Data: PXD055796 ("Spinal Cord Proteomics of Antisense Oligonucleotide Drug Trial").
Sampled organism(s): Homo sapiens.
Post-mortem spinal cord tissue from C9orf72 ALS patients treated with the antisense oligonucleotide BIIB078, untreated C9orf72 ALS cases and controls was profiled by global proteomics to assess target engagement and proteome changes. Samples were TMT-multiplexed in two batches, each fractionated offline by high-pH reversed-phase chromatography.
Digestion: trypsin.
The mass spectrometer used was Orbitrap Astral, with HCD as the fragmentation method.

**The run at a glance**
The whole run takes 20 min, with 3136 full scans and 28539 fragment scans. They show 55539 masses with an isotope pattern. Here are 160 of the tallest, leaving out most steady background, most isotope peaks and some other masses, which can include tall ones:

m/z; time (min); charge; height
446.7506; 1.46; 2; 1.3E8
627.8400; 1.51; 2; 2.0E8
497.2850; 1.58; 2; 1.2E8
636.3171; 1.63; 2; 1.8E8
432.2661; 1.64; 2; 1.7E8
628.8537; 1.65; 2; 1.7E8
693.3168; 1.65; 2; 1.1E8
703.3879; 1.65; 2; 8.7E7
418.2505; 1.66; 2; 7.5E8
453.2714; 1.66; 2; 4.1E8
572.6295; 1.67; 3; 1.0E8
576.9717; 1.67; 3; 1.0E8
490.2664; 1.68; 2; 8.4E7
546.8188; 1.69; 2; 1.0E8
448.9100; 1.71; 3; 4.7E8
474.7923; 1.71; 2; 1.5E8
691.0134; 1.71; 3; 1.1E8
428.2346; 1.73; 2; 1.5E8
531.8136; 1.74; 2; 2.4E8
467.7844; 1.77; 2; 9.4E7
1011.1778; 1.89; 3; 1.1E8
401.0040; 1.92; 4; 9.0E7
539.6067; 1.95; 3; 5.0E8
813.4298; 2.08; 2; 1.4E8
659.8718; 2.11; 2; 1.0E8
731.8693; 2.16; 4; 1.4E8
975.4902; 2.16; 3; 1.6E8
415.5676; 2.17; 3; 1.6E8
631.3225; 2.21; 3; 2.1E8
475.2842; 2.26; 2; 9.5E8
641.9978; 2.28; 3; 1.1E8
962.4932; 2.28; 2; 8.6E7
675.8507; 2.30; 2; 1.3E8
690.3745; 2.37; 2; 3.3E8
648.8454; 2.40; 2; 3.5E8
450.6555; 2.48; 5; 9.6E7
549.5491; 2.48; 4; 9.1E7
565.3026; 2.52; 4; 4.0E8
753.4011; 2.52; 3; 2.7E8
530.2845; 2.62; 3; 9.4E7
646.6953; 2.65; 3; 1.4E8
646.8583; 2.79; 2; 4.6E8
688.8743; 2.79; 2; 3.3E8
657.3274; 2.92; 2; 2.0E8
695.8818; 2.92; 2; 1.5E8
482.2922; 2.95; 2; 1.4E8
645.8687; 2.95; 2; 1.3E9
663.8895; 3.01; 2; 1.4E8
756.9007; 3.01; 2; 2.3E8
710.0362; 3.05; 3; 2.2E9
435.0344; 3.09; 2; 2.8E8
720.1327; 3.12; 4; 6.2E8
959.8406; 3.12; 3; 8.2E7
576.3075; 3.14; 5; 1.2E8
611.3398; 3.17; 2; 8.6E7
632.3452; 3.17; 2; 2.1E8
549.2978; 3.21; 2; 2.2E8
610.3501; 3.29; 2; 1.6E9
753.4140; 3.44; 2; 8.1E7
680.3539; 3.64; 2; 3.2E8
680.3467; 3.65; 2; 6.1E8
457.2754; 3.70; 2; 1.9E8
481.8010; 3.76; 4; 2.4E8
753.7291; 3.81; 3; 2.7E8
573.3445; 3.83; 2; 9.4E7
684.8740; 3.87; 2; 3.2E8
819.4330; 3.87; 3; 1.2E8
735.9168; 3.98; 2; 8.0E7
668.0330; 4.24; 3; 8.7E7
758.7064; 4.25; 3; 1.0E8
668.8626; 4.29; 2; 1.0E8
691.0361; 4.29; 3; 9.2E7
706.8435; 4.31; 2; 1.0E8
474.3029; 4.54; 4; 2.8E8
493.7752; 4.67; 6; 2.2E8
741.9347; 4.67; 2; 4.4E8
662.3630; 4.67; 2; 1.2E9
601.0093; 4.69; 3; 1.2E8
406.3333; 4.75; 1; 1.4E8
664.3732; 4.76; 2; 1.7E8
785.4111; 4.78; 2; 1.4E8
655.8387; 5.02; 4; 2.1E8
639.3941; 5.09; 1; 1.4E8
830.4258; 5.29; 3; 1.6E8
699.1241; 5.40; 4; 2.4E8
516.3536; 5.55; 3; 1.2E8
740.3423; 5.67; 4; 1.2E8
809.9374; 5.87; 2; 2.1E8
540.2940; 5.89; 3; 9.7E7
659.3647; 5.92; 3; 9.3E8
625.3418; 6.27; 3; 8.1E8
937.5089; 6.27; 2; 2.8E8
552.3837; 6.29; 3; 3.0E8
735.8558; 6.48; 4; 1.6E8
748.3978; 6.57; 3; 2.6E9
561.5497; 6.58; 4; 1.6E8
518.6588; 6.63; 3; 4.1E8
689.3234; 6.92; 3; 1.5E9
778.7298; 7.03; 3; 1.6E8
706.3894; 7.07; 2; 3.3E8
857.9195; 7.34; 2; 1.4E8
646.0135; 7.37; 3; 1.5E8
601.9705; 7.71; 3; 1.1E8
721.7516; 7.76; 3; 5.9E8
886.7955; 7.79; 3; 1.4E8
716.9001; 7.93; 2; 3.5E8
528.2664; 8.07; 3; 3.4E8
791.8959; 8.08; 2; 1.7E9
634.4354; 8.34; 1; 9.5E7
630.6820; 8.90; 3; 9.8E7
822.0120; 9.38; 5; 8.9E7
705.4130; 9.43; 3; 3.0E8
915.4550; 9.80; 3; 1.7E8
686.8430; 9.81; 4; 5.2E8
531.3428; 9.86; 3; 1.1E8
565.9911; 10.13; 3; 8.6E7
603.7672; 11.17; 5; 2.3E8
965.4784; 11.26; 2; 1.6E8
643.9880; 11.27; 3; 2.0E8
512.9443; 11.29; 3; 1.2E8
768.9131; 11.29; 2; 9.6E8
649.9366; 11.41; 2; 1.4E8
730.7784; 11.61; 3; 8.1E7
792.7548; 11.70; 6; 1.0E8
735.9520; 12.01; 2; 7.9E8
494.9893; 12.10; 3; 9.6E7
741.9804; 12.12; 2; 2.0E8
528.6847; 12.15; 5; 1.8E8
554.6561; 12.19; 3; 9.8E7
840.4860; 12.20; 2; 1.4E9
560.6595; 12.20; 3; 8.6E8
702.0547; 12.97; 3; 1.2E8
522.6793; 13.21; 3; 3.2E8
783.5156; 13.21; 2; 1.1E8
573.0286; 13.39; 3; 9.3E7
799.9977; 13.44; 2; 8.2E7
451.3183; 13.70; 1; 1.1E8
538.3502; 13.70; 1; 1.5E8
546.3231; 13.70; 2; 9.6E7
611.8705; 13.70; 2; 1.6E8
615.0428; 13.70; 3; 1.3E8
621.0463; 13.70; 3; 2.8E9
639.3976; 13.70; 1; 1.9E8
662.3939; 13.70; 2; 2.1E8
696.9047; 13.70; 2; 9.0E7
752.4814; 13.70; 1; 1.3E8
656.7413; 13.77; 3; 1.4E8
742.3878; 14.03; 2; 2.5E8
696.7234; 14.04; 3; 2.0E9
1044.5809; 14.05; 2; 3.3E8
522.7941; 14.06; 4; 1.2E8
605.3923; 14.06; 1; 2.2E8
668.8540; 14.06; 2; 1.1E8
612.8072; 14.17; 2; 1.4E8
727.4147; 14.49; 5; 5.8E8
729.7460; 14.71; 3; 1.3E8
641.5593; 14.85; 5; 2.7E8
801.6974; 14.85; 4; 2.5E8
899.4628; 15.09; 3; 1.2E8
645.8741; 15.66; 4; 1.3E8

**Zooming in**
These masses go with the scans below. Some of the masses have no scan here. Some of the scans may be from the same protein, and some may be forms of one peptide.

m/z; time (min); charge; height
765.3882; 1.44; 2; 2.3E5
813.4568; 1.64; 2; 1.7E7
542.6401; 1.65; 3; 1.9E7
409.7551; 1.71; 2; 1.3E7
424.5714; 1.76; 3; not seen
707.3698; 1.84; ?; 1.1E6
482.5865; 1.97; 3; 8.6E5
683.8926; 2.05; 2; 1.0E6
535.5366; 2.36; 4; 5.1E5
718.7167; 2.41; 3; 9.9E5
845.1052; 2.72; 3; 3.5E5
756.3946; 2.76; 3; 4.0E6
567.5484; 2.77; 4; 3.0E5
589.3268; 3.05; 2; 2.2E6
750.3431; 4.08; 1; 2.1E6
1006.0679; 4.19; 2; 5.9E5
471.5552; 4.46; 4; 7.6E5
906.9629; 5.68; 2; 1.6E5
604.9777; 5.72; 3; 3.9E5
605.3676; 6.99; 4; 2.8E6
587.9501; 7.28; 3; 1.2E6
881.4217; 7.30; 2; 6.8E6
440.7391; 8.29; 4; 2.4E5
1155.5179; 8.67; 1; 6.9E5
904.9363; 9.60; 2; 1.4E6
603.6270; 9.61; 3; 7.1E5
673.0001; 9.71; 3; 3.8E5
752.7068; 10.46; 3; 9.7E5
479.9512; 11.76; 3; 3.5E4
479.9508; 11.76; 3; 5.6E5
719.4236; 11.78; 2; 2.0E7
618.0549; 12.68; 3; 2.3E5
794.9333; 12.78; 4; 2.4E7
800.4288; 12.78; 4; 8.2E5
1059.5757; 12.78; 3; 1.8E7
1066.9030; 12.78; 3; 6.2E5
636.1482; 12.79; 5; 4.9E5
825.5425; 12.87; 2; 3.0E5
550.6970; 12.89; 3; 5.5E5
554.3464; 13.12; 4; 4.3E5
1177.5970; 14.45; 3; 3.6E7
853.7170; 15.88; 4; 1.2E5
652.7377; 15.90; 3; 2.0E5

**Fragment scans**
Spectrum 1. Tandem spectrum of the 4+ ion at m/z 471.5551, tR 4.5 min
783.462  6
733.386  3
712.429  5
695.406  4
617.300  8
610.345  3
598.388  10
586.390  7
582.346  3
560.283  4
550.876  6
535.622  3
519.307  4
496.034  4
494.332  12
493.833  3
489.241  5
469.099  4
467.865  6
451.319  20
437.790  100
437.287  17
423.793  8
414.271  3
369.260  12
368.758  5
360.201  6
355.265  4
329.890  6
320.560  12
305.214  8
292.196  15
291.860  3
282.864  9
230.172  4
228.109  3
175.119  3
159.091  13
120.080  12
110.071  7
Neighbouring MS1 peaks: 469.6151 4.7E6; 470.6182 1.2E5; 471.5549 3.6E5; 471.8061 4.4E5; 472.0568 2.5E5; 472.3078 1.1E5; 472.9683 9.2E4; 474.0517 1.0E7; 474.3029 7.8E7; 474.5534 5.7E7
Putative peptide: (tmtpro)-K(tmtpro)HILANFK(tmtpro), secure, 99%
From: Translationally-controlled tumor protein (TPT1, P13693) (or a close relative)
Interpreted peaks: 110.071 is imm(H) | 120.080 is imm(F) | 292.196 is b2+++ | 305.214 is cleaved tag | 329.890 is b3+++ | 369.260 is b1++ | 437.790 is b2++ | 451.319 is y1 | 494.332 is b3++ | 550.876 is b4++ | 586.390 is b5++ | 598.388 is y2 | 695.406 is y3-NH3 | 712.429 is y3 | 783.462 is y4

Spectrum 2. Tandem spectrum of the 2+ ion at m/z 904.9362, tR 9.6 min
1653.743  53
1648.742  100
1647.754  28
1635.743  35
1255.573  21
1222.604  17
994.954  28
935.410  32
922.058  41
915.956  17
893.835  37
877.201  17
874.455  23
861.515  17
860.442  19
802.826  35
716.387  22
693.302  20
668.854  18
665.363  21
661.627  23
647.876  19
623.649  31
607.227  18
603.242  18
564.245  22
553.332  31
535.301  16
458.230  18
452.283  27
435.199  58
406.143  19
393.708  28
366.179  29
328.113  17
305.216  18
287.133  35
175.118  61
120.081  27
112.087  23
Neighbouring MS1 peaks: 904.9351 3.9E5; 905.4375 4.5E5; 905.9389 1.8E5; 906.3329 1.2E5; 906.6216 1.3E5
Putative peptide: (tmtpro)-FTYSALEEEMER, secure, 99%
From: Heme oxygenase 2 (HMOX2, P30519)
Interpreted peaks: 112.087 is imm(R-NH3) | 120.081 is imm(F) | 175.118 is y1 | 287.133 is y2-NH3 | 305.216 is cleaved tag | 435.199 is y3 | 452.283 is b1 | 553.332 is b2 | 564.245 is y4 | 716.387 is b3 | 874.455 is b5 | 935.410 is y7

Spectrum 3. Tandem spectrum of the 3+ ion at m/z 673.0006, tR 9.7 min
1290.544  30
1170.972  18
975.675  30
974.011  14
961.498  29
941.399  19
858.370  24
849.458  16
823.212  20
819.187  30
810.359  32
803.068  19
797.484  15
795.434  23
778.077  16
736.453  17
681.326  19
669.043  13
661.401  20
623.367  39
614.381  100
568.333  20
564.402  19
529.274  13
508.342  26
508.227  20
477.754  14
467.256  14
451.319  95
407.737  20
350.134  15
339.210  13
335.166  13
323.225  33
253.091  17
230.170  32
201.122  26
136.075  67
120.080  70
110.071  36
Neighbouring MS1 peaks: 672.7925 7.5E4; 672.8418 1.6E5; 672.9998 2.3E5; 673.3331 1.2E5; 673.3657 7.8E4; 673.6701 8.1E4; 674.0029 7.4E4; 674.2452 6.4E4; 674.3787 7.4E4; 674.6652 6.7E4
Putative peptide: DLISHDEMFSDIYK(tmtpro), probable, 90%
From: Translationally-controlled tumor protein (TPT1, P13693)
Interpreted peaks: 110.071 is imm(H) | 120.080 is imm(F) | 136.075 is imm(Y) | 201.122 is a2 | 253.091 is internal HD | 350.134 is internal FSD | 451.319 is y1 | 614.381 is y2 | 810.359 is b7 | 941.399 is b8

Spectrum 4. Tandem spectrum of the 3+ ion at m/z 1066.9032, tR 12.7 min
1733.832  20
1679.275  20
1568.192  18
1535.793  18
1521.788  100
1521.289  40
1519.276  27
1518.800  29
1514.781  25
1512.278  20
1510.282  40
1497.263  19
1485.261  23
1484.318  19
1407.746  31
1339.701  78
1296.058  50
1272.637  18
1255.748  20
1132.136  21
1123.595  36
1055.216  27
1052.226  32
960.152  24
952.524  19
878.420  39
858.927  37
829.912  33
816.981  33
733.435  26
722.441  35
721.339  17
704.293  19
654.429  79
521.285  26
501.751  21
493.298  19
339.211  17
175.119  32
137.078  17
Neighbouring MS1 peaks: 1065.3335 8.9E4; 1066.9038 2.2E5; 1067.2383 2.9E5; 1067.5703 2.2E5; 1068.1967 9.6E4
Putative peptide: (tmtpro)-SEPTQALELTEDDIK(tmtpro)EDGIVPLR plus a sodium ion in place of a proton (+21.982 Da), site not determined, outside chance, 35%
From: Thioredoxin-like protein 1 (TXNL1, O43396), if the peptide is right
Interpreted peaks: 175.119 is y1 | 493.298 is a2 | 521.285 is b2 | 654.429 is y6 | 722.441 is y10++ | 952.524 is y14++ | 1339.701 is y21++ | 1407.746 is b20++

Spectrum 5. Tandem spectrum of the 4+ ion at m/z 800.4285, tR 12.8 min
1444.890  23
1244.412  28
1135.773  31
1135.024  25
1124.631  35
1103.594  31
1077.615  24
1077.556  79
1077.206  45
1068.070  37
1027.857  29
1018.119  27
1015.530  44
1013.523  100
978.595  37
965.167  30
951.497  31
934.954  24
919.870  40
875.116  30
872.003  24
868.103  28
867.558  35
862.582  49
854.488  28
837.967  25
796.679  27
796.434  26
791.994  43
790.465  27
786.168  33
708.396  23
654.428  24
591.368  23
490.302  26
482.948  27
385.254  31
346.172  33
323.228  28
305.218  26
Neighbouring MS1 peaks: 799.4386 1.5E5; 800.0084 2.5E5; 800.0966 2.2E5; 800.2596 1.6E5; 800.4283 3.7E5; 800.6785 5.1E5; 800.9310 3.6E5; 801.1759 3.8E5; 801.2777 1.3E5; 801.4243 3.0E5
Putative peptide: (tmtpro)-MSREVQVFEITENSAK(tmtpro)LHWER with an M+1 precursor, uncertain, 45%; (tmtpro)-SEPTQALELTEDDIK(tmtpro)EDGIVPLR, carrying a sodium ion in place of a proton (+21.982 Da) at an undetermined site, outside chance, 5%
Interpreted peaks for the leading candidate: 1013.523 is b15++

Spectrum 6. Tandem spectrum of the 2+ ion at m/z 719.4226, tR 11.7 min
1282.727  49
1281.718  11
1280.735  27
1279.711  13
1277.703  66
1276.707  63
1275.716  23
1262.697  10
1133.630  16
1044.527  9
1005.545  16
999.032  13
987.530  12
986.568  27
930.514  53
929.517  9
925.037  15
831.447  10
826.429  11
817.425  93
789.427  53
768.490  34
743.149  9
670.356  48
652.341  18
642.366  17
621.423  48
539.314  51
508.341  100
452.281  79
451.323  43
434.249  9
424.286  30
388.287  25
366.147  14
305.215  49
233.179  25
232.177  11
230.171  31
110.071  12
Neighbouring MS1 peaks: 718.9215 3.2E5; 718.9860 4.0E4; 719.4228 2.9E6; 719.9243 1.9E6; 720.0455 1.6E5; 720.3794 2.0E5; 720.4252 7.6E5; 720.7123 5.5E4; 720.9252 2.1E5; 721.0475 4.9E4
Putative peptide: (tmtpro)-FSMFLGK(tmtpro), secure, 99%
From: Glutathione S-transferase Mu 3 (GSTM3, P21266)
Interpreted peaks: 305.215 is cleaved tag | 366.147 is internal SMF | 424.286 is a1 | 451.323 is y1 | 452.281 is b1 | 508.341 is y2 | 539.314 is b2 | 621.423 is y3 | 642.366 is a3 | 652.341 is b3-H2O | 670.356 is b3 | 768.490 is y4 | 789.427 is a4 | 817.425 is b4 | 930.514 is b5 | 986.568 is y6 | 987.530 is b6

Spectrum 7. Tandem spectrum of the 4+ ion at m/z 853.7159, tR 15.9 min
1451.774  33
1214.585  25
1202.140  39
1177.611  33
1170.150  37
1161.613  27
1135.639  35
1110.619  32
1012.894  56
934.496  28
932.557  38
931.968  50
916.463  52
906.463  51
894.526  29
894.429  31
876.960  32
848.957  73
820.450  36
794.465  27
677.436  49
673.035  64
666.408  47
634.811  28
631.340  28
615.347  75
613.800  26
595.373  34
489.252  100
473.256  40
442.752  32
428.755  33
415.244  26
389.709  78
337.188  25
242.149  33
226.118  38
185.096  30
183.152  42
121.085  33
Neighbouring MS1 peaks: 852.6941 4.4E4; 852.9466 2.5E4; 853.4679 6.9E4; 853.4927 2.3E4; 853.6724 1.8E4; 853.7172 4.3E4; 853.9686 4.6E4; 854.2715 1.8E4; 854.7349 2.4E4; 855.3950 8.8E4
Putative peptide: (tmtpro)-FYYQALSVAPQIGMPFNQLGTLAGSK(tmtpro) with an M+2 precursor, uncertain, 60%
From: Nonsense-mediated mRNA decay factor SMG5 (SMG5, Q9UPR3), if the peptide is right
Interpreted peaks: 595.373 is y3 | 615.347 is b2 | 666.408 is y4 | 848.957 is precursor-NH3++++ | 906.463 is b4 | 1177.611 is b7

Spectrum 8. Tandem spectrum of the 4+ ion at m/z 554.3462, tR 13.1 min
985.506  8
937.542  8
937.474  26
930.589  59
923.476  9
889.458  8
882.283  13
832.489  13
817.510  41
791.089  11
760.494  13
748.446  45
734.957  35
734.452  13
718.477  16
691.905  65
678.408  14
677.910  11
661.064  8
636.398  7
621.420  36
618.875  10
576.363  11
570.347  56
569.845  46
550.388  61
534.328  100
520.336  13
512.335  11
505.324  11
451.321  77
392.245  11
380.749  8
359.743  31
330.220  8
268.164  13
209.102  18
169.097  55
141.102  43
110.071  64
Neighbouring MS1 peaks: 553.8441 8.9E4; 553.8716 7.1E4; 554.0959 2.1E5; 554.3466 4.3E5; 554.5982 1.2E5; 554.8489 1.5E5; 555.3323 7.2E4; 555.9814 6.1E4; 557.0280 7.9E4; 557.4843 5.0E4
Putative peptide: (tmtpro)-SLALAGIHAPFLPAVK(tmtpro) with an M+1 precursor, secure, 99%
From: BAI1-associated protein 3 (BAIAP3, O94812)
Interpreted peaks: 110.071 is imm(H) | 141.102 is internal AP-CO | 169.097 is internal AP | 209.102 is internal HA | 268.164 is internal PAV | 359.743 is y4++ | 392.245 is b1 | 451.321 is y1 | 505.324 is b2 | 534.328 is b8++ | 550.388 is y2 | 569.845 is b9++ | 570.347 is y14+++ | 576.363 is b3 | 621.420 is y3 | 691.905 is b11++ | 718.477 is y4 | 748.446 is b12++ | 760.494 is b5 | 817.510 is b6 | 832.489 is b14++ | 930.589 is b7

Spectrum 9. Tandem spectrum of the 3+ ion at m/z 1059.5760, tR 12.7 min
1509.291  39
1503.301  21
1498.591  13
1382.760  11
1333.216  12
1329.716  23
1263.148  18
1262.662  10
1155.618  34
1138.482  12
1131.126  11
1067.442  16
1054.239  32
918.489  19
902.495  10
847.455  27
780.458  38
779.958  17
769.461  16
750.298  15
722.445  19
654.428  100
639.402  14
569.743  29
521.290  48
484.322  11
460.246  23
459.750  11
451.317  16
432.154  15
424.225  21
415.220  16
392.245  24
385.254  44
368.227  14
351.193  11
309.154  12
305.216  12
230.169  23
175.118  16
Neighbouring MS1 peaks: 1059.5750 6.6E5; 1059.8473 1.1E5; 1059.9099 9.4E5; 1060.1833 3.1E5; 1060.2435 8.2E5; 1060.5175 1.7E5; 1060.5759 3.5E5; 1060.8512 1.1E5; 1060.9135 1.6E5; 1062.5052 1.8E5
Putative peptide: (tmtpro)-SEPTQALELTEDDIK(tmtpro)EDGIVPLR, secure, 99%
From: Thioredoxin-like protein 1 (TXNL1, O43396)
Interpreted peaks: 175.118 is y1 | 305.216 is cleaved tag | 368.227 is y3-NH3 | 385.254 is y3 | 392.245 is b1 | 484.322 is y4 | 521.290 is b2 | 654.428 is y6 | 722.445 is y10++ | 769.461 is y7 | 779.958 is y11++ | 847.455 is b5 | 918.489 is b6 | 1131.126 is b15-H2O++
Further peaks fit a co-eluting peptide: (tmtpro)-NDDDSSEAMNDILAQVATNTETSK(tmtpro)/3 at m/z 1059.85, with 451.317 is y1 | 639.402 is y3 | 1067.442 is b7 | 1138.482 is b8 | 1155.618 is y8 | 1498.591 is b11

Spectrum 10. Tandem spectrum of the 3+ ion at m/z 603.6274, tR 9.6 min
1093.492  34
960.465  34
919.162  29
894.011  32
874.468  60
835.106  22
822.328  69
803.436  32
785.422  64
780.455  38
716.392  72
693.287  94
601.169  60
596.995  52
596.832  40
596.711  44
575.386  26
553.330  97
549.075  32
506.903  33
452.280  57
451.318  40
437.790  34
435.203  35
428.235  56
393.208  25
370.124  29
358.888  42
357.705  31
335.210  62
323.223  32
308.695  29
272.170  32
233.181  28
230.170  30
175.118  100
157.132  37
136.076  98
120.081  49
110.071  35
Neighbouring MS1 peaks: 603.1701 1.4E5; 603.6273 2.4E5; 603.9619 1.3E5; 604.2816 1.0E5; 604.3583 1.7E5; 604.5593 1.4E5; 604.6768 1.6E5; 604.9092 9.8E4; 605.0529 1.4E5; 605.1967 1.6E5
Same neutral mass as scan 2, in a different charge state and at about the same time. Recurring here: that scan's b1, b2, b3, b5, y1 and y3.
Putative peptide: (tmtpro)-FTYSALEEEMER, secure, 99%
From: Heme oxygenase 2 (HMOX2, P30519)
Interpreted peaks: 120.081 is imm(F) | 136.076 is imm(Y) | 175.118 is y1 | 435.203 is y3 | 452.280 is b1 | 553.330 is b2 | 693.287 is y5 | 716.392 is b3 | 785.422 is b4-H2O | 803.436 is b4 | 822.328 is y6 | 874.468 is b5 | 1093.492 is y9

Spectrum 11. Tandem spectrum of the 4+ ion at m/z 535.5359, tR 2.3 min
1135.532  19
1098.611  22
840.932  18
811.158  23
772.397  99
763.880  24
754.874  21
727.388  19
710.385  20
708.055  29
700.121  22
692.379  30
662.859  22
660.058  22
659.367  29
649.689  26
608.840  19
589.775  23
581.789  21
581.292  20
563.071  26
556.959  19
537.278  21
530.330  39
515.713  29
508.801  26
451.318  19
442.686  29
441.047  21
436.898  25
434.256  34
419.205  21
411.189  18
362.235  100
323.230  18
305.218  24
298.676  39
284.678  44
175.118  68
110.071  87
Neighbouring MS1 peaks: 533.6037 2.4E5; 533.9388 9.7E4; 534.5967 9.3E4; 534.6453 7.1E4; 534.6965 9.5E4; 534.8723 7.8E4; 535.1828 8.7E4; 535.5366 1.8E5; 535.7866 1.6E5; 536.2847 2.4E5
Putative peptide: (tmtpro)-GPHC(cam)ERPLTQEELLR, secure, 99%
From: Vacuolar protein sorting-associated protein 72 homolog (VPS72, Q15906)
Interpreted peaks: 110.071 is imm(H) | 175.118 is y1 | 298.676 is b3++ | 362.235 is b1 | 530.330 is y4 | 537.278 is b11+++ | 659.367 is y5 | 692.379 is y11++ | 763.880 is y12-NH3++ | 772.397 is y12++ | 840.932 is y13++ | 1098.611 is y9

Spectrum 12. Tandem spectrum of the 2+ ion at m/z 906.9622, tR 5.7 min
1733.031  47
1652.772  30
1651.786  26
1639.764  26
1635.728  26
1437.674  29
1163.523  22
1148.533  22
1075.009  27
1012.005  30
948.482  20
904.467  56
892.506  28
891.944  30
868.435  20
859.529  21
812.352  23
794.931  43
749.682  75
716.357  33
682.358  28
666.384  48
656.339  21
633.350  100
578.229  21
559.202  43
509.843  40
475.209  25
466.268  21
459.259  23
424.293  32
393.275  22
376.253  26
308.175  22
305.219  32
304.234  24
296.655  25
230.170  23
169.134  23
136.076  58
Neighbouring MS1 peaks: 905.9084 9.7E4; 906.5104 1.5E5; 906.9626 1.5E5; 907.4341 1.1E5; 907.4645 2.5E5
Putative peptide: (tmtpro)-AQEAEALYQAC(cam)VR, probable, 90%
From: GEM-interacting protein (GMIP, Q9P107)
Interpreted peaks: 136.076 is imm(Y) | 376.253 is b1 | 633.350 is b3 | 904.467 is b6 | 1437.674 is y12

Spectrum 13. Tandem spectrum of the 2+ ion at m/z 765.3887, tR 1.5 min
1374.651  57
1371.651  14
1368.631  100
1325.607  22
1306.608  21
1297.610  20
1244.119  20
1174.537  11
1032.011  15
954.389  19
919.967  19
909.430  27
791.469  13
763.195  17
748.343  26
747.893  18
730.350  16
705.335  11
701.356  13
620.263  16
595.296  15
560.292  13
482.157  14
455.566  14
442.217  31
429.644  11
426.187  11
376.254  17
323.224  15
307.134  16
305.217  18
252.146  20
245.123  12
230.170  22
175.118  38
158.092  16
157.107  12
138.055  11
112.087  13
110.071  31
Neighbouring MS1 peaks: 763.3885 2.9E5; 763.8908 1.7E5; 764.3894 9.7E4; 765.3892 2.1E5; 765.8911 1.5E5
Putative peptide: (tmtpro)-ASASPSTSSTSSR, favoured, 65%
From: Phosphatase and actin regulator 2 (PHACTR2, O75167), if the peptide is right
Interpreted peaks: 112.087 is imm(R-NH3) | 157.107 is y1-H2O | 158.092 is y1-NH3 | 175.118 is y1 | 245.123 is y2-NH3 | 305.217 is cleaved tag | 376.254 is b1 | 909.430 is y9

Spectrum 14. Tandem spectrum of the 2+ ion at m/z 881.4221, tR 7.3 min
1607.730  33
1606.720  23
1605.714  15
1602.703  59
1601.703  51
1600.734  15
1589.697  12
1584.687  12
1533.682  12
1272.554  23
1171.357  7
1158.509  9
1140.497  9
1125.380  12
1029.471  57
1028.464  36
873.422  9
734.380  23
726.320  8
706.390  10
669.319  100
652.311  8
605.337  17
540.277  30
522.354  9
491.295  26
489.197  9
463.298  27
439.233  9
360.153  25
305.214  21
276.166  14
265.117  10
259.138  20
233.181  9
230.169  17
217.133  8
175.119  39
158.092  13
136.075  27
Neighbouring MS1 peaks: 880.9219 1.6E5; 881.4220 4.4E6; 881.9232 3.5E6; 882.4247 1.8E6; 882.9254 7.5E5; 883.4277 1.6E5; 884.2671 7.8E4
Putative peptide: (tmtpro)-WNEPFDETYTR, secure, 99%
From: Serpin B9 (SERPINB9, P50453)
Interpreted peaks: 136.075 is imm(Y) | 158.092 is y1-NH3 | 175.119 is y1 | 259.138 is y2-NH3 | 265.117 is internal TY | 276.166 is y2 | 305.214 is cleaved tag | 360.153 is internal PFD | 439.233 is y3 | 463.298 is a1 | 489.197 is internal EPFD | 491.295 is b1 | 540.277 is y4 | 605.337 is b2 | 669.319 is y5 | 706.390 is a3 | 734.380 is b3 | 1028.464 is y8 | 1140.497 is y9-NH3

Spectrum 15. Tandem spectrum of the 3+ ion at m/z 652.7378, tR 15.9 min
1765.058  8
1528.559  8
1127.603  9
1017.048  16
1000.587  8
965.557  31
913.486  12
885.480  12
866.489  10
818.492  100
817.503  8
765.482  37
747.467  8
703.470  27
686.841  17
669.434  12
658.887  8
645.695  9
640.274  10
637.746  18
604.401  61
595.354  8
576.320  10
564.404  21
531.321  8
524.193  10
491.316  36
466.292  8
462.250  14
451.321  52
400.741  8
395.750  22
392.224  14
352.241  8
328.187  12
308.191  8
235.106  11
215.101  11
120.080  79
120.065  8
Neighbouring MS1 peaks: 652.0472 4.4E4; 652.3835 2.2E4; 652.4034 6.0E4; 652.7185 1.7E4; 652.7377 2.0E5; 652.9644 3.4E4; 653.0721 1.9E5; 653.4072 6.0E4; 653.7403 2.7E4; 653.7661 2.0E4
Putative peptide: (tmtpro)-SVLVDFLIGSGLK(tmtpro), secure, 99%
From: Inositol-3-phosphate synthase 1 (ISYNA1, Q9NPH2)
Interpreted peaks: 120.080 is imm(F) | 215.101 is internal VD | 328.187 is internal LVD | 451.321 is y1 | 491.316 is b2 | 564.404 is y2 | 604.401 is b3 | 703.470 is b4 | 747.467 is y5-H2O | 765.482 is y5 | 818.492 is b5 | 965.557 is b6

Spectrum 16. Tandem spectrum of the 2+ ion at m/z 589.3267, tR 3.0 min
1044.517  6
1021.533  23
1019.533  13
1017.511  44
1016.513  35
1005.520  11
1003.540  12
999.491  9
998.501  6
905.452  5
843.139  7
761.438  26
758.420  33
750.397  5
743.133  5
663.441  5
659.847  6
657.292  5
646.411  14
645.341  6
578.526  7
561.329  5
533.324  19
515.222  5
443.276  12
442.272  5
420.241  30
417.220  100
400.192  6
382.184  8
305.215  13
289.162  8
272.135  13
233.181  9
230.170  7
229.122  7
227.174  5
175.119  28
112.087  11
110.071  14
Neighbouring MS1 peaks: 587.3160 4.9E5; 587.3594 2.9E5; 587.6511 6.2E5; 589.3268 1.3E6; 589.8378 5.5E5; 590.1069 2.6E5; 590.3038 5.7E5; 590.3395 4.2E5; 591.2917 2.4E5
Putative peptide: (tmtpro)-DILDQNR, secure, 99%
From: Glutathione S-transferase Mu 3 (GSTM3, P21266)
Interpreted peaks: 112.087 is imm(R-NH3) | 175.119 is y1 | 227.174 is internal IL | 272.135 is y2-NH3 | 289.162 is y2 | 305.215 is cleaved tag | 400.192 is y3-NH3 | 417.220 is y3 | 420.241 is b1 | 515.222 is y4-NH3 | 533.324 is b2 | 645.341 is y5 | 646.411 is b3 | 758.420 is y6 | 761.438 is b4 | 1003.540 is b6

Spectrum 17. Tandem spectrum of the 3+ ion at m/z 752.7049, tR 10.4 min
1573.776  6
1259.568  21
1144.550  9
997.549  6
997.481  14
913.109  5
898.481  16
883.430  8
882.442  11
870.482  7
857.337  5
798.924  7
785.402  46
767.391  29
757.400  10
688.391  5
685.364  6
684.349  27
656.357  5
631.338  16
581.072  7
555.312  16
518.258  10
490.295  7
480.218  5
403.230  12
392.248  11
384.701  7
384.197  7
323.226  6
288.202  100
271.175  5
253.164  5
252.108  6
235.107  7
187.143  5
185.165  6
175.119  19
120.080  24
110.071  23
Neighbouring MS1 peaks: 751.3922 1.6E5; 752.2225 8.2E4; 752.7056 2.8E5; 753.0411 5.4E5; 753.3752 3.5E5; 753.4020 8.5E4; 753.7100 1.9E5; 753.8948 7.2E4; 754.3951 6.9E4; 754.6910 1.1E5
Putative peptide: (tmtpro)-SYETLVDFDNHLDDIR, secure, 99%
From: ER membrane protein complex subunit 8 (EMC8, O43402)
Interpreted peaks: 110.071 is imm(H) | 120.080 is imm(F) | 175.119 is y1 | 252.108 is internal NH | 271.175 is y2-NH3 | 288.202 is y2 | 384.701 is y6++ | 392.248 is b1 | 403.230 is y3 | 480.218 is internal DNHL | 518.258 is y4 | 555.312 is b2 | 631.338 is y5 | 656.357 is a3 | 684.349 is b3 | 757.400 is a4 | 767.391 is b4-H2O | 785.402 is b4 | 882.442 is y7 | 898.481 is b5 | 997.481 is y8 | 997.549 is b6 | 1144.550 is y9 | 1259.568 is y10

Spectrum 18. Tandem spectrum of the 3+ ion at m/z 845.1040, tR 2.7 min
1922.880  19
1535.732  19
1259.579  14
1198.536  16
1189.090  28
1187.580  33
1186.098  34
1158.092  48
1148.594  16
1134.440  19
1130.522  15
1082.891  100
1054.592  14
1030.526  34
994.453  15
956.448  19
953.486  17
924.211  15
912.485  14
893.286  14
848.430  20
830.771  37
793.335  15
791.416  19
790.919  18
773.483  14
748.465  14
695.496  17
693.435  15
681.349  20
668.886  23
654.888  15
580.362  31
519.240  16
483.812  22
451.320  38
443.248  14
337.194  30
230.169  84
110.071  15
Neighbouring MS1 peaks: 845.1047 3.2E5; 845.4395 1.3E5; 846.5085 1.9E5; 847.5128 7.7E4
Putative peptide: (tmtpro)-LK(tmtpro)DQDQDEDEEEK(tmtpro), probable, 90%
From: General transcription factor IIF subunit 1 (GTF2F1, P35269)
Interpreted peaks: 451.320 is y1 | 580.362 is y2 | 668.886 is b6++ | 790.919 is b8++ | 791.416 is b8++ iso1 | 848.430 is b9++ | 953.486 is y5

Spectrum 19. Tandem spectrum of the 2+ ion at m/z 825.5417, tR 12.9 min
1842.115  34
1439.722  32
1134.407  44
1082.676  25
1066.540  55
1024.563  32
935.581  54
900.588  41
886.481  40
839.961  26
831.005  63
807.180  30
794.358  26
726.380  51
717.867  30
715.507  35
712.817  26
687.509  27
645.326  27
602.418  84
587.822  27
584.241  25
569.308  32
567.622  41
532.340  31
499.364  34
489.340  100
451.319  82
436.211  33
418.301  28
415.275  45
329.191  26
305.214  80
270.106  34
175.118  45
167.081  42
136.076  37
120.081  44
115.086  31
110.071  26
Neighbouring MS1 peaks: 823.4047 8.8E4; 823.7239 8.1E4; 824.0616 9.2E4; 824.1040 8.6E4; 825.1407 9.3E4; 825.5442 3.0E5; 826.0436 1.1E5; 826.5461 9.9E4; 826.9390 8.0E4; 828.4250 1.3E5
Putative peptide: (tmtpro)-LALLNASLVK(tmtpro), secure, 99%
From: BAI1-associated protein 3 (BAIAP3, O94812)
Interpreted peaks: 305.214 is cleaved tag | 418.301 is b1 | 451.319 is y1 | 489.340 is b2 | 602.418 is b3 | 687.509 is a4 | 715.507 is b4 | 900.588 is b6 | 935.581 is y6 | 1082.676 is b8-H2O

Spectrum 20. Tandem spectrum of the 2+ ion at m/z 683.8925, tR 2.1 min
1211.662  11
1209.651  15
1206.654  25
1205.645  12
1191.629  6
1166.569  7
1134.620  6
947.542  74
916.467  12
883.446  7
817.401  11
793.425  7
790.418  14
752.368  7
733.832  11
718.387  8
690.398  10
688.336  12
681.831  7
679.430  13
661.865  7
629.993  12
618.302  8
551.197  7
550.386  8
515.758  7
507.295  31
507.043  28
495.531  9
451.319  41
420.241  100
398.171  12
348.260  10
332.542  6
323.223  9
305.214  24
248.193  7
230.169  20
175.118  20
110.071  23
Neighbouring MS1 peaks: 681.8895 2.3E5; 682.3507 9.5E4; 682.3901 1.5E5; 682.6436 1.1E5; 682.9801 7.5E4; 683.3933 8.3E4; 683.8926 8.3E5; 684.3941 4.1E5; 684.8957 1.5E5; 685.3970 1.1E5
Putative peptide: (tmtpro)-DPGNEVK(tmtpro), probable, 95%
From: Enoyl-CoA delta isomerase 2 (ECI2, O75521)
Interpreted peaks: 305.214 is cleaved tag | 420.241 is b1 | 451.319 is y1 | 550.386 is y2 | 679.430 is y3 | 817.401 is b5 | 916.467 is b6 | 947.542 is y6

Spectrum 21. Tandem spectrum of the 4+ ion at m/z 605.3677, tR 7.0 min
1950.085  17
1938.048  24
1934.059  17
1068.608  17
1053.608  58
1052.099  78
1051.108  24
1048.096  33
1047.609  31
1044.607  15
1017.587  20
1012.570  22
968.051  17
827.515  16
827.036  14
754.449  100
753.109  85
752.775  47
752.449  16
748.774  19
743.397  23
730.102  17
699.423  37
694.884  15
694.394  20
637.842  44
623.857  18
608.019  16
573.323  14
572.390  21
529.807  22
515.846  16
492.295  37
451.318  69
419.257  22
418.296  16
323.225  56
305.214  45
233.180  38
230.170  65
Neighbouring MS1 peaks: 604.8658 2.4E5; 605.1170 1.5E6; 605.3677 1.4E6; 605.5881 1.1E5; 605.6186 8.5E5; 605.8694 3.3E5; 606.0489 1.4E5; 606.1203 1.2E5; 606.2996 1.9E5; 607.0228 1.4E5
Putative peptide: (tmtpro)-IGRSDLAEELK(tmtpro)FK(tmtpro), favoured, 70%
From: Death domain-containing protein 1 (DTHD1, Q6ZMT9), if the peptide is right
Interpreted peaks: 305.214 is cleaved tag | 418.296 is b1 | 451.318 is y1 | 515.846 is y3++ | 572.390 is y4++ | 694.884 is b10++ | 1017.587 is b7

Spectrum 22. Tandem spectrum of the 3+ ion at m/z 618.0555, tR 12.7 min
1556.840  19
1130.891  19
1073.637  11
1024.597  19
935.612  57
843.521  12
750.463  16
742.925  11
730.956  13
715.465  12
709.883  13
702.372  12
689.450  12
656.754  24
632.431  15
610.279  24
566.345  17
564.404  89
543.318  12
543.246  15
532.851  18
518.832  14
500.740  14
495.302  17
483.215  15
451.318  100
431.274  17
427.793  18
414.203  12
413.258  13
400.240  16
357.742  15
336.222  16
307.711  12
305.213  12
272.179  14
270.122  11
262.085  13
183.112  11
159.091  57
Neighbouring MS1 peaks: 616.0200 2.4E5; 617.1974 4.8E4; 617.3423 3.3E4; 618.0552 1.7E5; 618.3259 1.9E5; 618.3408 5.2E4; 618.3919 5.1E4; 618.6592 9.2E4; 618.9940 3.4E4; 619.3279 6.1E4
Putative peptide: (tmtpro)-LITTQQWLIK(tmtpro), probable, 90%
From: ATP synthase F(0) complex subunit a (MT-ATP6, P00846)
Interpreted peaks: 159.091 is imm(W) | 305.213 is cleaved tag | 413.258 is internal WLI | 451.318 is y1 | 564.404 is y2 | 632.431 is b3 | 715.465 is b4-H2O | 843.521 is b5-H2O

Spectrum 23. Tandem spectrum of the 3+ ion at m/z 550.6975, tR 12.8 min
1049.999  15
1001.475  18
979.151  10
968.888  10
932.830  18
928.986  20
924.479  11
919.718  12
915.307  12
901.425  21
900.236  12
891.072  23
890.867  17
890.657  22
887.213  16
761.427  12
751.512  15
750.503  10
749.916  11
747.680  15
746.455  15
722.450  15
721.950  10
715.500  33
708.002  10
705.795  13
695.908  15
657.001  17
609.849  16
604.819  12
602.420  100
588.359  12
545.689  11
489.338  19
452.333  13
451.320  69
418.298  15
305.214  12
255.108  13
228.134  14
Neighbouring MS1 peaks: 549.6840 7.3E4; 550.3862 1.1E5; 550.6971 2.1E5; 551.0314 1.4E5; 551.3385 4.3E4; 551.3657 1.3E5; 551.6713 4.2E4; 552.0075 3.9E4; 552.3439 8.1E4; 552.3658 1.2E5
Same neutral mass as scan 19, in a different charge state and at about the same time. Recurring here: that scan's b1, b2, b3, b4 and y1.
Putative peptide: (tmtpro)-LALLNASLVK(tmtpro), secure, 99%
From: BAI1-associated protein 3 (BAIAP3, O94812)
Interpreted peaks: 305.214 is cleaved tag | 418.298 is b1 | 451.320 is y1 | 489.338 is b2 | 602.420 is b3 | 715.500 is b4 | 750.503 is y4

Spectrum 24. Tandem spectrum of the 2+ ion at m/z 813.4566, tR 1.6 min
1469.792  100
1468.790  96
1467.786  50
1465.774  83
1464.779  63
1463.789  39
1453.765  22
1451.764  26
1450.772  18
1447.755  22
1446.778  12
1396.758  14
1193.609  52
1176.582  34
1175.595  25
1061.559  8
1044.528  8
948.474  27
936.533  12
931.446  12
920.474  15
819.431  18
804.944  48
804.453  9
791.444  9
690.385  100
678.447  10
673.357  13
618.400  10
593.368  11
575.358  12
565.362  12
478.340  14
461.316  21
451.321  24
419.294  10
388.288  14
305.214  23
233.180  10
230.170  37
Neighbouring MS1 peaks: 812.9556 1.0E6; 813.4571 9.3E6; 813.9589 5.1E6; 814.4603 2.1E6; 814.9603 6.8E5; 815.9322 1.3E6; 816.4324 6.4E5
Putative peptide: (tmtpro)-RNDEELNK(tmtpro), secure, 99%
From: Histone H2A type 1-A (H2AC1, Q96QV6) (or a close relative)
Interpreted peaks: 305.214 is cleaved tag | 451.321 is y1 | 461.316 is b1 | 565.362 is y2 | 575.358 is b2 | 673.357 is b3-NH3 | 678.447 is y3 | 690.385 is b3 | 804.453 is precursor-H2O++ | 804.944 is precursor-NH3++ | 819.431 is b4 | 920.474 is a5 | 931.446 is b5-NH3 | 936.533 is y5 | 948.474 is b5 | 1044.528 is b6-NH3 | 1061.559 is b6 | 1175.595 is b7

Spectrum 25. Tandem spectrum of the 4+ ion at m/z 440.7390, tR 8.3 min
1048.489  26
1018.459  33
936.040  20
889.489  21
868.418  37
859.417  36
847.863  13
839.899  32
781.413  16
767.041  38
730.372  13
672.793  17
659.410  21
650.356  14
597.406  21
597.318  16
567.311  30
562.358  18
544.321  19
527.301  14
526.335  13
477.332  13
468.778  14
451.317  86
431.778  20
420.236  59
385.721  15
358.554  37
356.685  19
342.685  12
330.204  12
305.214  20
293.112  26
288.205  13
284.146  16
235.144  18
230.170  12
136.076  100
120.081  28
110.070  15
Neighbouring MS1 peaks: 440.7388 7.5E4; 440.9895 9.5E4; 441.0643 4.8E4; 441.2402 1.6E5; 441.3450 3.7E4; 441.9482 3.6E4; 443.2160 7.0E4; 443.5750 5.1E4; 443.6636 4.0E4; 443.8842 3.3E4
Putative peptide: (tmtpro)-DFYELEPE(-h2o)K(tmtpro), probable, 90%
From: Glycogen phosphorylase, brain form (PYGB, P11216)
Interpreted peaks: 120.081 is imm(F) | 136.076 is imm(Y) | 293.112 is internal YE | 305.214 is cleaved tag | 330.204 is y3++ | 385.721 is y4-H2O++ | 420.236 is b1 | 451.317 is y1 | 562.358 is y2 | 567.311 is b2 | 597.318 is y7++ | 659.410 is y3 | 730.372 is b3 | 859.417 is b4

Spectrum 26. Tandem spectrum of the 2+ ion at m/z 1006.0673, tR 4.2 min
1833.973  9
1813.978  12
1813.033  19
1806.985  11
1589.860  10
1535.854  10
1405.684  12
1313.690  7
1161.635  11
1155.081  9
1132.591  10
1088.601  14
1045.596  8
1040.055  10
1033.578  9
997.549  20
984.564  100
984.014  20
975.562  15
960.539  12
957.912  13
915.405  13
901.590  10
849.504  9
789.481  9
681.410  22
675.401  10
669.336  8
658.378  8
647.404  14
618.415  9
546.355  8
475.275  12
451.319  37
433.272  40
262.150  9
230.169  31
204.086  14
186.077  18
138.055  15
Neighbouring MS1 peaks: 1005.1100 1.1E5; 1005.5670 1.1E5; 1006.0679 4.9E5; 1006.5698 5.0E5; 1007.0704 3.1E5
Putative peptide: (tmtpro)-QLER(cit)QQLETEK(tmtpro), uncertain, 45%; (tmtpro)-QLERQ(deam)QLETEK(tmtpro), uncertain, 40%
From: Ezrin (EZR, P15311)
Interpreted peaks for the leading candidate: 433.272 is b1 | 451.319 is y1 | 546.355 is b2 | 647.404 is a3 | 658.378 is b3-NH3 | 675.401 is b3 | 681.410 is y3 | 960.539 is b5 | 997.549 is precursor-NH3++ | 1033.578 is y6-H2O | 1088.601 is b6 | 1161.635 is y7-H2O | 1313.690 is b8-NH3

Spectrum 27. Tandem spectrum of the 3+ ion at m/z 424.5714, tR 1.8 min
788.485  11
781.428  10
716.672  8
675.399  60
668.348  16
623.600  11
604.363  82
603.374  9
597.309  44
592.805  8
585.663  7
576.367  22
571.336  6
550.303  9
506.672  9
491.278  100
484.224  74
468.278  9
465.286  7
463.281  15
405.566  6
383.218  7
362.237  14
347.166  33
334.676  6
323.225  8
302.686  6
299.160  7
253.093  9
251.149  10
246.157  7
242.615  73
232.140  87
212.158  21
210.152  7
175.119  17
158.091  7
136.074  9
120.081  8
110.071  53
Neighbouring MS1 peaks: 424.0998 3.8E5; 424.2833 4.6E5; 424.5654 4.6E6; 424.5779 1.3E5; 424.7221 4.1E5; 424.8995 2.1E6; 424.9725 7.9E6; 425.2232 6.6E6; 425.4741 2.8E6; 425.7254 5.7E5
Putative peptide: (tmtpro)-GELALHN(deam)GR, secure, 99%
From: Diacylglycerol lipase-alpha (DAGLA, Q9Y4D2)
Interpreted peaks: 110.071 is imm(H) | 158.091 is y1-NH3 | 175.119 is y1 | 232.140 is y2 | 242.615 is y4++ | 251.149 is internal LH | 253.093 is internal HN(deam) | 299.160 is y5++ | 334.676 is y6++ | 347.166 is y3 | 362.237 is b1 | 463.281 is b6++ | 484.224 is y4 | 491.278 is b2 | 576.367 is a3 | 597.309 is y5 | 604.363 is b3 | 668.348 is y6 | 675.399 is b4 | 781.428 is y7 | 788.485 is b5

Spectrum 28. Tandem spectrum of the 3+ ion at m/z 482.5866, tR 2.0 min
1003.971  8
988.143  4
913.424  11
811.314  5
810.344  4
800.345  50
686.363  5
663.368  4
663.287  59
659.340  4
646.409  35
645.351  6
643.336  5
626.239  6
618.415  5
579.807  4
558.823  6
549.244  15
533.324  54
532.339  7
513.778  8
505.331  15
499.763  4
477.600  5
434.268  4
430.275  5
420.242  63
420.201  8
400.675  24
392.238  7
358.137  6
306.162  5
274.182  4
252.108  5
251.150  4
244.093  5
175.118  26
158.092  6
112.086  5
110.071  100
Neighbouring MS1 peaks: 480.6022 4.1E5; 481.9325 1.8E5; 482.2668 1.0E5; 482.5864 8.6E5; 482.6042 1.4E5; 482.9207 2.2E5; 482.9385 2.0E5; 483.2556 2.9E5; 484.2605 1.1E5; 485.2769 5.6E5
Putative peptide: (tmtpro)-DIIHNENMR, secure, 99%
From: Ezrin (EZR, P15311)
Interpreted peaks: 110.071 is imm(H) | 112.086 is imm(R-NH3) | 158.092 is y1-NH3 | 175.118 is y1 | 244.093 is internal NE | 251.150 is internal IH | 252.108 is internal HN | 306.162 is y2 | 358.137 is internal NEN | 392.238 is b4++ | 400.675 is y6++ | 420.201 is y3 | 420.242 is b1 | 505.331 is a2 | 513.778 is b6++ | 533.324 is b2 | 549.244 is y4 | 618.415 is a3 | 646.409 is b3 | 663.287 is y5 | 800.345 is y6 | 913.424 is y7

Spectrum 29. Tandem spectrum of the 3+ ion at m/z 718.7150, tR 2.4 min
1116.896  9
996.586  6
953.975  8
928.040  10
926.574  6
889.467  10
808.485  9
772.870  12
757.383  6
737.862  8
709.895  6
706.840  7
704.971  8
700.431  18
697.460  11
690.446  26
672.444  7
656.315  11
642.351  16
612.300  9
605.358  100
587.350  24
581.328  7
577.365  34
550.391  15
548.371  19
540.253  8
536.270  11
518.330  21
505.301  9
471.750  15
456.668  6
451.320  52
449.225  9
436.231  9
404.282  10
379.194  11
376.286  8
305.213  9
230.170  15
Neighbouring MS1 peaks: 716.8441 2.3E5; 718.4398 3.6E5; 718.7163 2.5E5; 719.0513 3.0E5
Putative peptide: (tmtpro)-EAHDR(cit)AENTQFVK(tmtpro), uncertain, 60%; (tmtpro)-EAHDRAEN(deam)TQFVK(tmtpro), outside chance, 25%
From: Heme oxygenase 2 (HMOX2, P30519)
Interpreted peaks for the leading candidate: 305.213 is cleaved tag | 379.194 is b4++ | 449.225 is b5-NH3++ | 451.320 is y1 | 505.301 is b2 | 550.391 is y2 | 642.351 is b3 | 656.315 is b9-H2O++ | 697.460 is y3 | 757.383 is b4 | 808.485 is y4-NH3 | 926.574 is y5

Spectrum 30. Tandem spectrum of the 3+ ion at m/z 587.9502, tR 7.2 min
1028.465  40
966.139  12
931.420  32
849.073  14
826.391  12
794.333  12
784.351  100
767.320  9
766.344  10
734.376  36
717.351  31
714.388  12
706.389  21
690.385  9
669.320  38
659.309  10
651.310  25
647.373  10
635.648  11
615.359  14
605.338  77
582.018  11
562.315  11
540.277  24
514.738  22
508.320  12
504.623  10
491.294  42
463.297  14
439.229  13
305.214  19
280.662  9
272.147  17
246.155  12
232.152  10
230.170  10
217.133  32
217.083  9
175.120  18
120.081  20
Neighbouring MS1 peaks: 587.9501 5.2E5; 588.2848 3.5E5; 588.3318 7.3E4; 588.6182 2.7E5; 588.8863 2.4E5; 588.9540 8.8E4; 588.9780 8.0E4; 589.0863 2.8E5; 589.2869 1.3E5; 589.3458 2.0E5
The same neutral mass as scan 14, at another charge and at about the same time. Shared peaks include scan 14's b1, b2, b3, y1, y3, y4, y5 and y8.
Putative peptide: (tmtpro)-WNEPFDETYTR, secure, 99%
From: Serpin B9 (SERPINB9, P50453)
Interpreted peaks: 120.081 is imm(F) | 175.120 is y1 | 305.214 is cleaved tag | 439.229 is y3 | 463.297 is a1 | 491.294 is b1 | 514.738 is y8++ | 540.277 is y4 | 605.338 is b2 | 651.310 is y5-H2O | 669.320 is y5 | 706.389 is a3 | 717.351 is b3-NH3 | 734.376 is b3 | 766.344 is y6-H2O | 767.320 is y6-NH3 | 784.351 is y6 | 931.420 is y7 | 1028.465 is y8

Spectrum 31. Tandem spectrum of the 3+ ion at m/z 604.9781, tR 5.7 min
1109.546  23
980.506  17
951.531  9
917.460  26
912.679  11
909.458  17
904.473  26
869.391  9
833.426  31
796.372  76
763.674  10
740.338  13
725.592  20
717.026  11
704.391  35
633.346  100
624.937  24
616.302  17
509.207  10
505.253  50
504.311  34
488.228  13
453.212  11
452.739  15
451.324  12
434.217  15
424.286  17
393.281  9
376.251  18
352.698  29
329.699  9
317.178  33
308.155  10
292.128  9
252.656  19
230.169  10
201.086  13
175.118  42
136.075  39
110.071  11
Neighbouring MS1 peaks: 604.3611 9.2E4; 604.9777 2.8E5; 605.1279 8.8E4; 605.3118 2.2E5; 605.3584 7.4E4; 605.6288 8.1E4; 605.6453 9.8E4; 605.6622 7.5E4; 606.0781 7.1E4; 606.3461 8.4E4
Same neutral mass as scan 12, in a different charge state and at about the same time. Shared peaks include scan 12's b1, b3 and b6.
Putative peptide: (tmtpro)-AQEAEALYQAC(cam)VR, secure, 99%
From: GEM-interacting protein (GMIP, Q9P107)
Interpreted peaks: 136.075 is imm(Y) | 175.118 is y1 | 201.086 is internal EA | 292.128 is internal YQ | 376.251 is b1 | 434.217 is y3 | 488.228 is y4-NH3 | 504.311 is b2 | 505.253 is y4 | 633.346 is b3 | 704.391 is b4 | 796.372 is y6 | 833.426 is b5 | 904.473 is b6 | 909.458 is y7 | 980.506 is y8 | 1109.546 is y9

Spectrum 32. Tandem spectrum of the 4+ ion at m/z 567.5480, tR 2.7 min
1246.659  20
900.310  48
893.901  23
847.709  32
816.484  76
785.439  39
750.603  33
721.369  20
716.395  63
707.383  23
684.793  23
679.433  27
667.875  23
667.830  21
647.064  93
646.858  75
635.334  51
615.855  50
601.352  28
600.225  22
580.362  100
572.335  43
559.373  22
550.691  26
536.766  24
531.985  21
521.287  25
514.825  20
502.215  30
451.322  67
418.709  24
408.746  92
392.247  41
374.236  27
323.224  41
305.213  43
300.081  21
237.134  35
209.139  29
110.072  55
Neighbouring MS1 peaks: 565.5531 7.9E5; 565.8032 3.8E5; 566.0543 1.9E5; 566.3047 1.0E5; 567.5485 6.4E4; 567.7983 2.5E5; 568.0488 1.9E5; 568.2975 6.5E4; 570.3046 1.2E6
Putative peptide: (tmtpro)-SENNSSNSDIVHVEK(tmtpro), secure, 99%
From: Bcl-2-like protein 13 (BCL2L13, Q9BXK5)
Interpreted peaks: 110.072 is imm(H) | 209.139 is internal VH-CO | 237.134 is internal VH | 305.213 is cleaved tag | 392.247 is b1 | 408.746 is y4++ | 451.322 is y1 | 514.825 is y6++ | 521.287 is b2 | 572.335 is y7++ | 580.362 is y2 | 615.855 is y8++ | 635.334 is b3 | 679.433 is y3 | 707.383 is y10-H2O++ | 716.395 is y10++ | 816.484 is y4

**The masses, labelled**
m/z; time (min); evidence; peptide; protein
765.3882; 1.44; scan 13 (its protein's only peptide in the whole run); (tmtpro)-ASASPSTSSTSSR (uncertain); PHACTR2, if the peptide is right (rests on one peptide)
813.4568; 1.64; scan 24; (tmtpro)-RNDEELNK(tmtpro); H2AC1 (or a close relative)
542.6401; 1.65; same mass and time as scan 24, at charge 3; (tmtpro)-RNDEELNK(tmtpro); H2AC1 (or a close relative)
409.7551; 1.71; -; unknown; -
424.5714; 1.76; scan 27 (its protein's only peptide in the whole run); (tmtpro)-GELALHN(deam)GR; DAGLA (rests on one peptide)
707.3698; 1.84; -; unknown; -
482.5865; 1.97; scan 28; (tmtpro)-DIIHNENMR; EZR
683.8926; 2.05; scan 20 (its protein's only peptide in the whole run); (tmtpro)-DPGNEVK(tmtpro); ECI2 (rests on one peptide)
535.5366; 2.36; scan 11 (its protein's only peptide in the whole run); (tmtpro)-GPHC(cam)ERPLTQEELLR; VPS72 (rests on one peptide)
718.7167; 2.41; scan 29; (tmtpro)-EAHDR(cit)AENTQFVK(tmtpro) (site uncertain); HMOX2
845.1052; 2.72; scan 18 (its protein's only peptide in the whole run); (tmtpro)-LK(tmtpro)DQDQDEDEEEK(tmtpro); GTF2F1 (rests on one peptide)
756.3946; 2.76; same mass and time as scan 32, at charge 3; (tmtpro)-SENNSSNSDIVHVEK(tmtpro); BCL2L13
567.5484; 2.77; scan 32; (tmtpro)-SENNSSNSDIVHVEK(tmtpro); BCL2L13
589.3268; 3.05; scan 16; (tmtpro)-DILDQNR; GSTM3
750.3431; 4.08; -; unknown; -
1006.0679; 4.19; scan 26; (tmtpro)-QLER(cit)QQLETEK(tmtpro) (site uncertain); EZR
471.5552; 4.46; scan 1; (tmtpro)-K(tmtpro)HILANFK(tmtpro); TPT1 (or a close relative)
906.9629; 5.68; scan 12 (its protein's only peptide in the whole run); (tmtpro)-AQEAEALYQAC(cam)VR; GMIP (rests on one peptide)
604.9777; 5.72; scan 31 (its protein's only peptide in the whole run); (tmtpro)-AQEAEALYQAC(cam)VR; GMIP (rests on one peptide)
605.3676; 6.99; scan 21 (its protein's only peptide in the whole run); (tmtpro)-IGRSDLAEELK(tmtpro)FK(tmtpro) (uncertain); DTHD1, if the peptide is right (rests on one peptide)
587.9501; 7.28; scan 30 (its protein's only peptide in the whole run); (tmtpro)-WNEPFDETYTR; SERPINB9 (rests on one peptide)
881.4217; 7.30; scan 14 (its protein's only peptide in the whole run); (tmtpro)-WNEPFDETYTR; SERPINB9 (rests on one peptide)
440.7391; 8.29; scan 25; (tmtpro)-DFYELEPE(-h2o)K(tmtpro); PYGB
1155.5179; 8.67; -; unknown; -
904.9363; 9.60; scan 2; (tmtpro)-FTYSALEEEMER; HMOX2
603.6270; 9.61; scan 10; (tmtpro)-FTYSALEEEMER; HMOX2
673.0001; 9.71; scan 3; DLISHDEMFSDIYK(tmtpro); TPT1
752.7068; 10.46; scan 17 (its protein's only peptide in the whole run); (tmtpro)-SYETLVDFDNHLDDIR; EMC8 (rests on one peptide)
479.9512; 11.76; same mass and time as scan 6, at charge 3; (tmtpro)-FSMFLGK(tmtpro); GSTM3
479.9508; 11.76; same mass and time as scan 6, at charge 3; (tmtpro)-FSMFLGK(tmtpro); GSTM3
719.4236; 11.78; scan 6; (tmtpro)-FSMFLGK(tmtpro); GSTM3
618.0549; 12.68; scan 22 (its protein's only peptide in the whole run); (tmtpro)-LITTQQWLIK(tmtpro); MT-ATP6 (rests on one peptide)
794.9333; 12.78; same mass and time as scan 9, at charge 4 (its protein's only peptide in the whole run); (tmtpro)-SEPTQALELTEDDIK(tmtpro)EDGIVPLR; TXNL1 (rests on one peptide)
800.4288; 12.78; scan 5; (tmtpro)-MSREVQVFEITENSAK(tmtpro)LHWER with an M+1 precursor (only a guess); -
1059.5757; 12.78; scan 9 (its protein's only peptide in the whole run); (tmtpro)-SEPTQALELTEDDIK(tmtpro)EDGIVPLR; TXNL1 (rests on one peptide)
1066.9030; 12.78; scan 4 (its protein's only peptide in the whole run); (tmtpro)-SEPTQALELTEDDIK(tmtpro)EDGIVPLR with a sodium ion in place of a proton (+21.982 Da) (unlocalised) (only a guess); TXNL1, if the peptide is right (rests on one peptide)
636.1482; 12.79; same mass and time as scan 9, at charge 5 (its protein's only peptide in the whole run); (tmtpro)-SEPTQALELTEDDIK(tmtpro)EDGIVPLR; TXNL1 (rests on one peptide)
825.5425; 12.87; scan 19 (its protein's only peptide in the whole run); (tmtpro)-LALLNASLVK(tmtpro); BAIAP3 (rests on one peptide)
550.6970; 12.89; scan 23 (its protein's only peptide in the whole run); (tmtpro)-LALLNASLVK(tmtpro); BAIAP3 (rests on one peptide)
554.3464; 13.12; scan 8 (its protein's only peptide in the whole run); (tmtpro)-SLALAGIHAPFLPAVK(tmtpro) with an M+1 precursor; BAIAP3 (rests on one peptide)
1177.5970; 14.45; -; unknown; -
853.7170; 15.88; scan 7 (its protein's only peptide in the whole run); (tmtpro)-FYYQALSVAPQIGMPFNQLGTLAGSK(tmtpro) with an M+2 precursor (uncertain); SMG5, if the peptide is right (rests on one peptide)
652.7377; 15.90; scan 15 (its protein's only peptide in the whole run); (tmtpro)-SVLVDFLIGSGLK(tmtpro); ISYNA1 (rests on one peptide)

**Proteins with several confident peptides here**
- Scans 1 and 3: 2 peptides of Translationally-controlled tumor protein (TPT1, P13693). These scans cover residues 6-19 and 123-130 of its 172 residues. 1 of the peptides could also come from a close relative.
- Scans 2, 10 and 29: 2 peptides of Heme oxygenase 2 (HMOX2, P30519). These scans cover residues 43-55 and 76-87 of its 316 residues.
- Scans 6 and 16: 2 peptides of Glutathione S-transferase Mu 3 (GSTM3, P21266). These scans cover residues 142-148 and 166-172 of its 225 residues.
- Scans 8, 19 and 23: 2 peptides of BAI1-associated protein 3 (BAIAP3, O94812). These scans cover residues 686-701 and 902-911 of its 1187 residues.
- Scans 26 and 28: 2 peptides of Ezrin (EZR, P15311). These scans cover residues 317-327 and 551-559 of its 586 residues.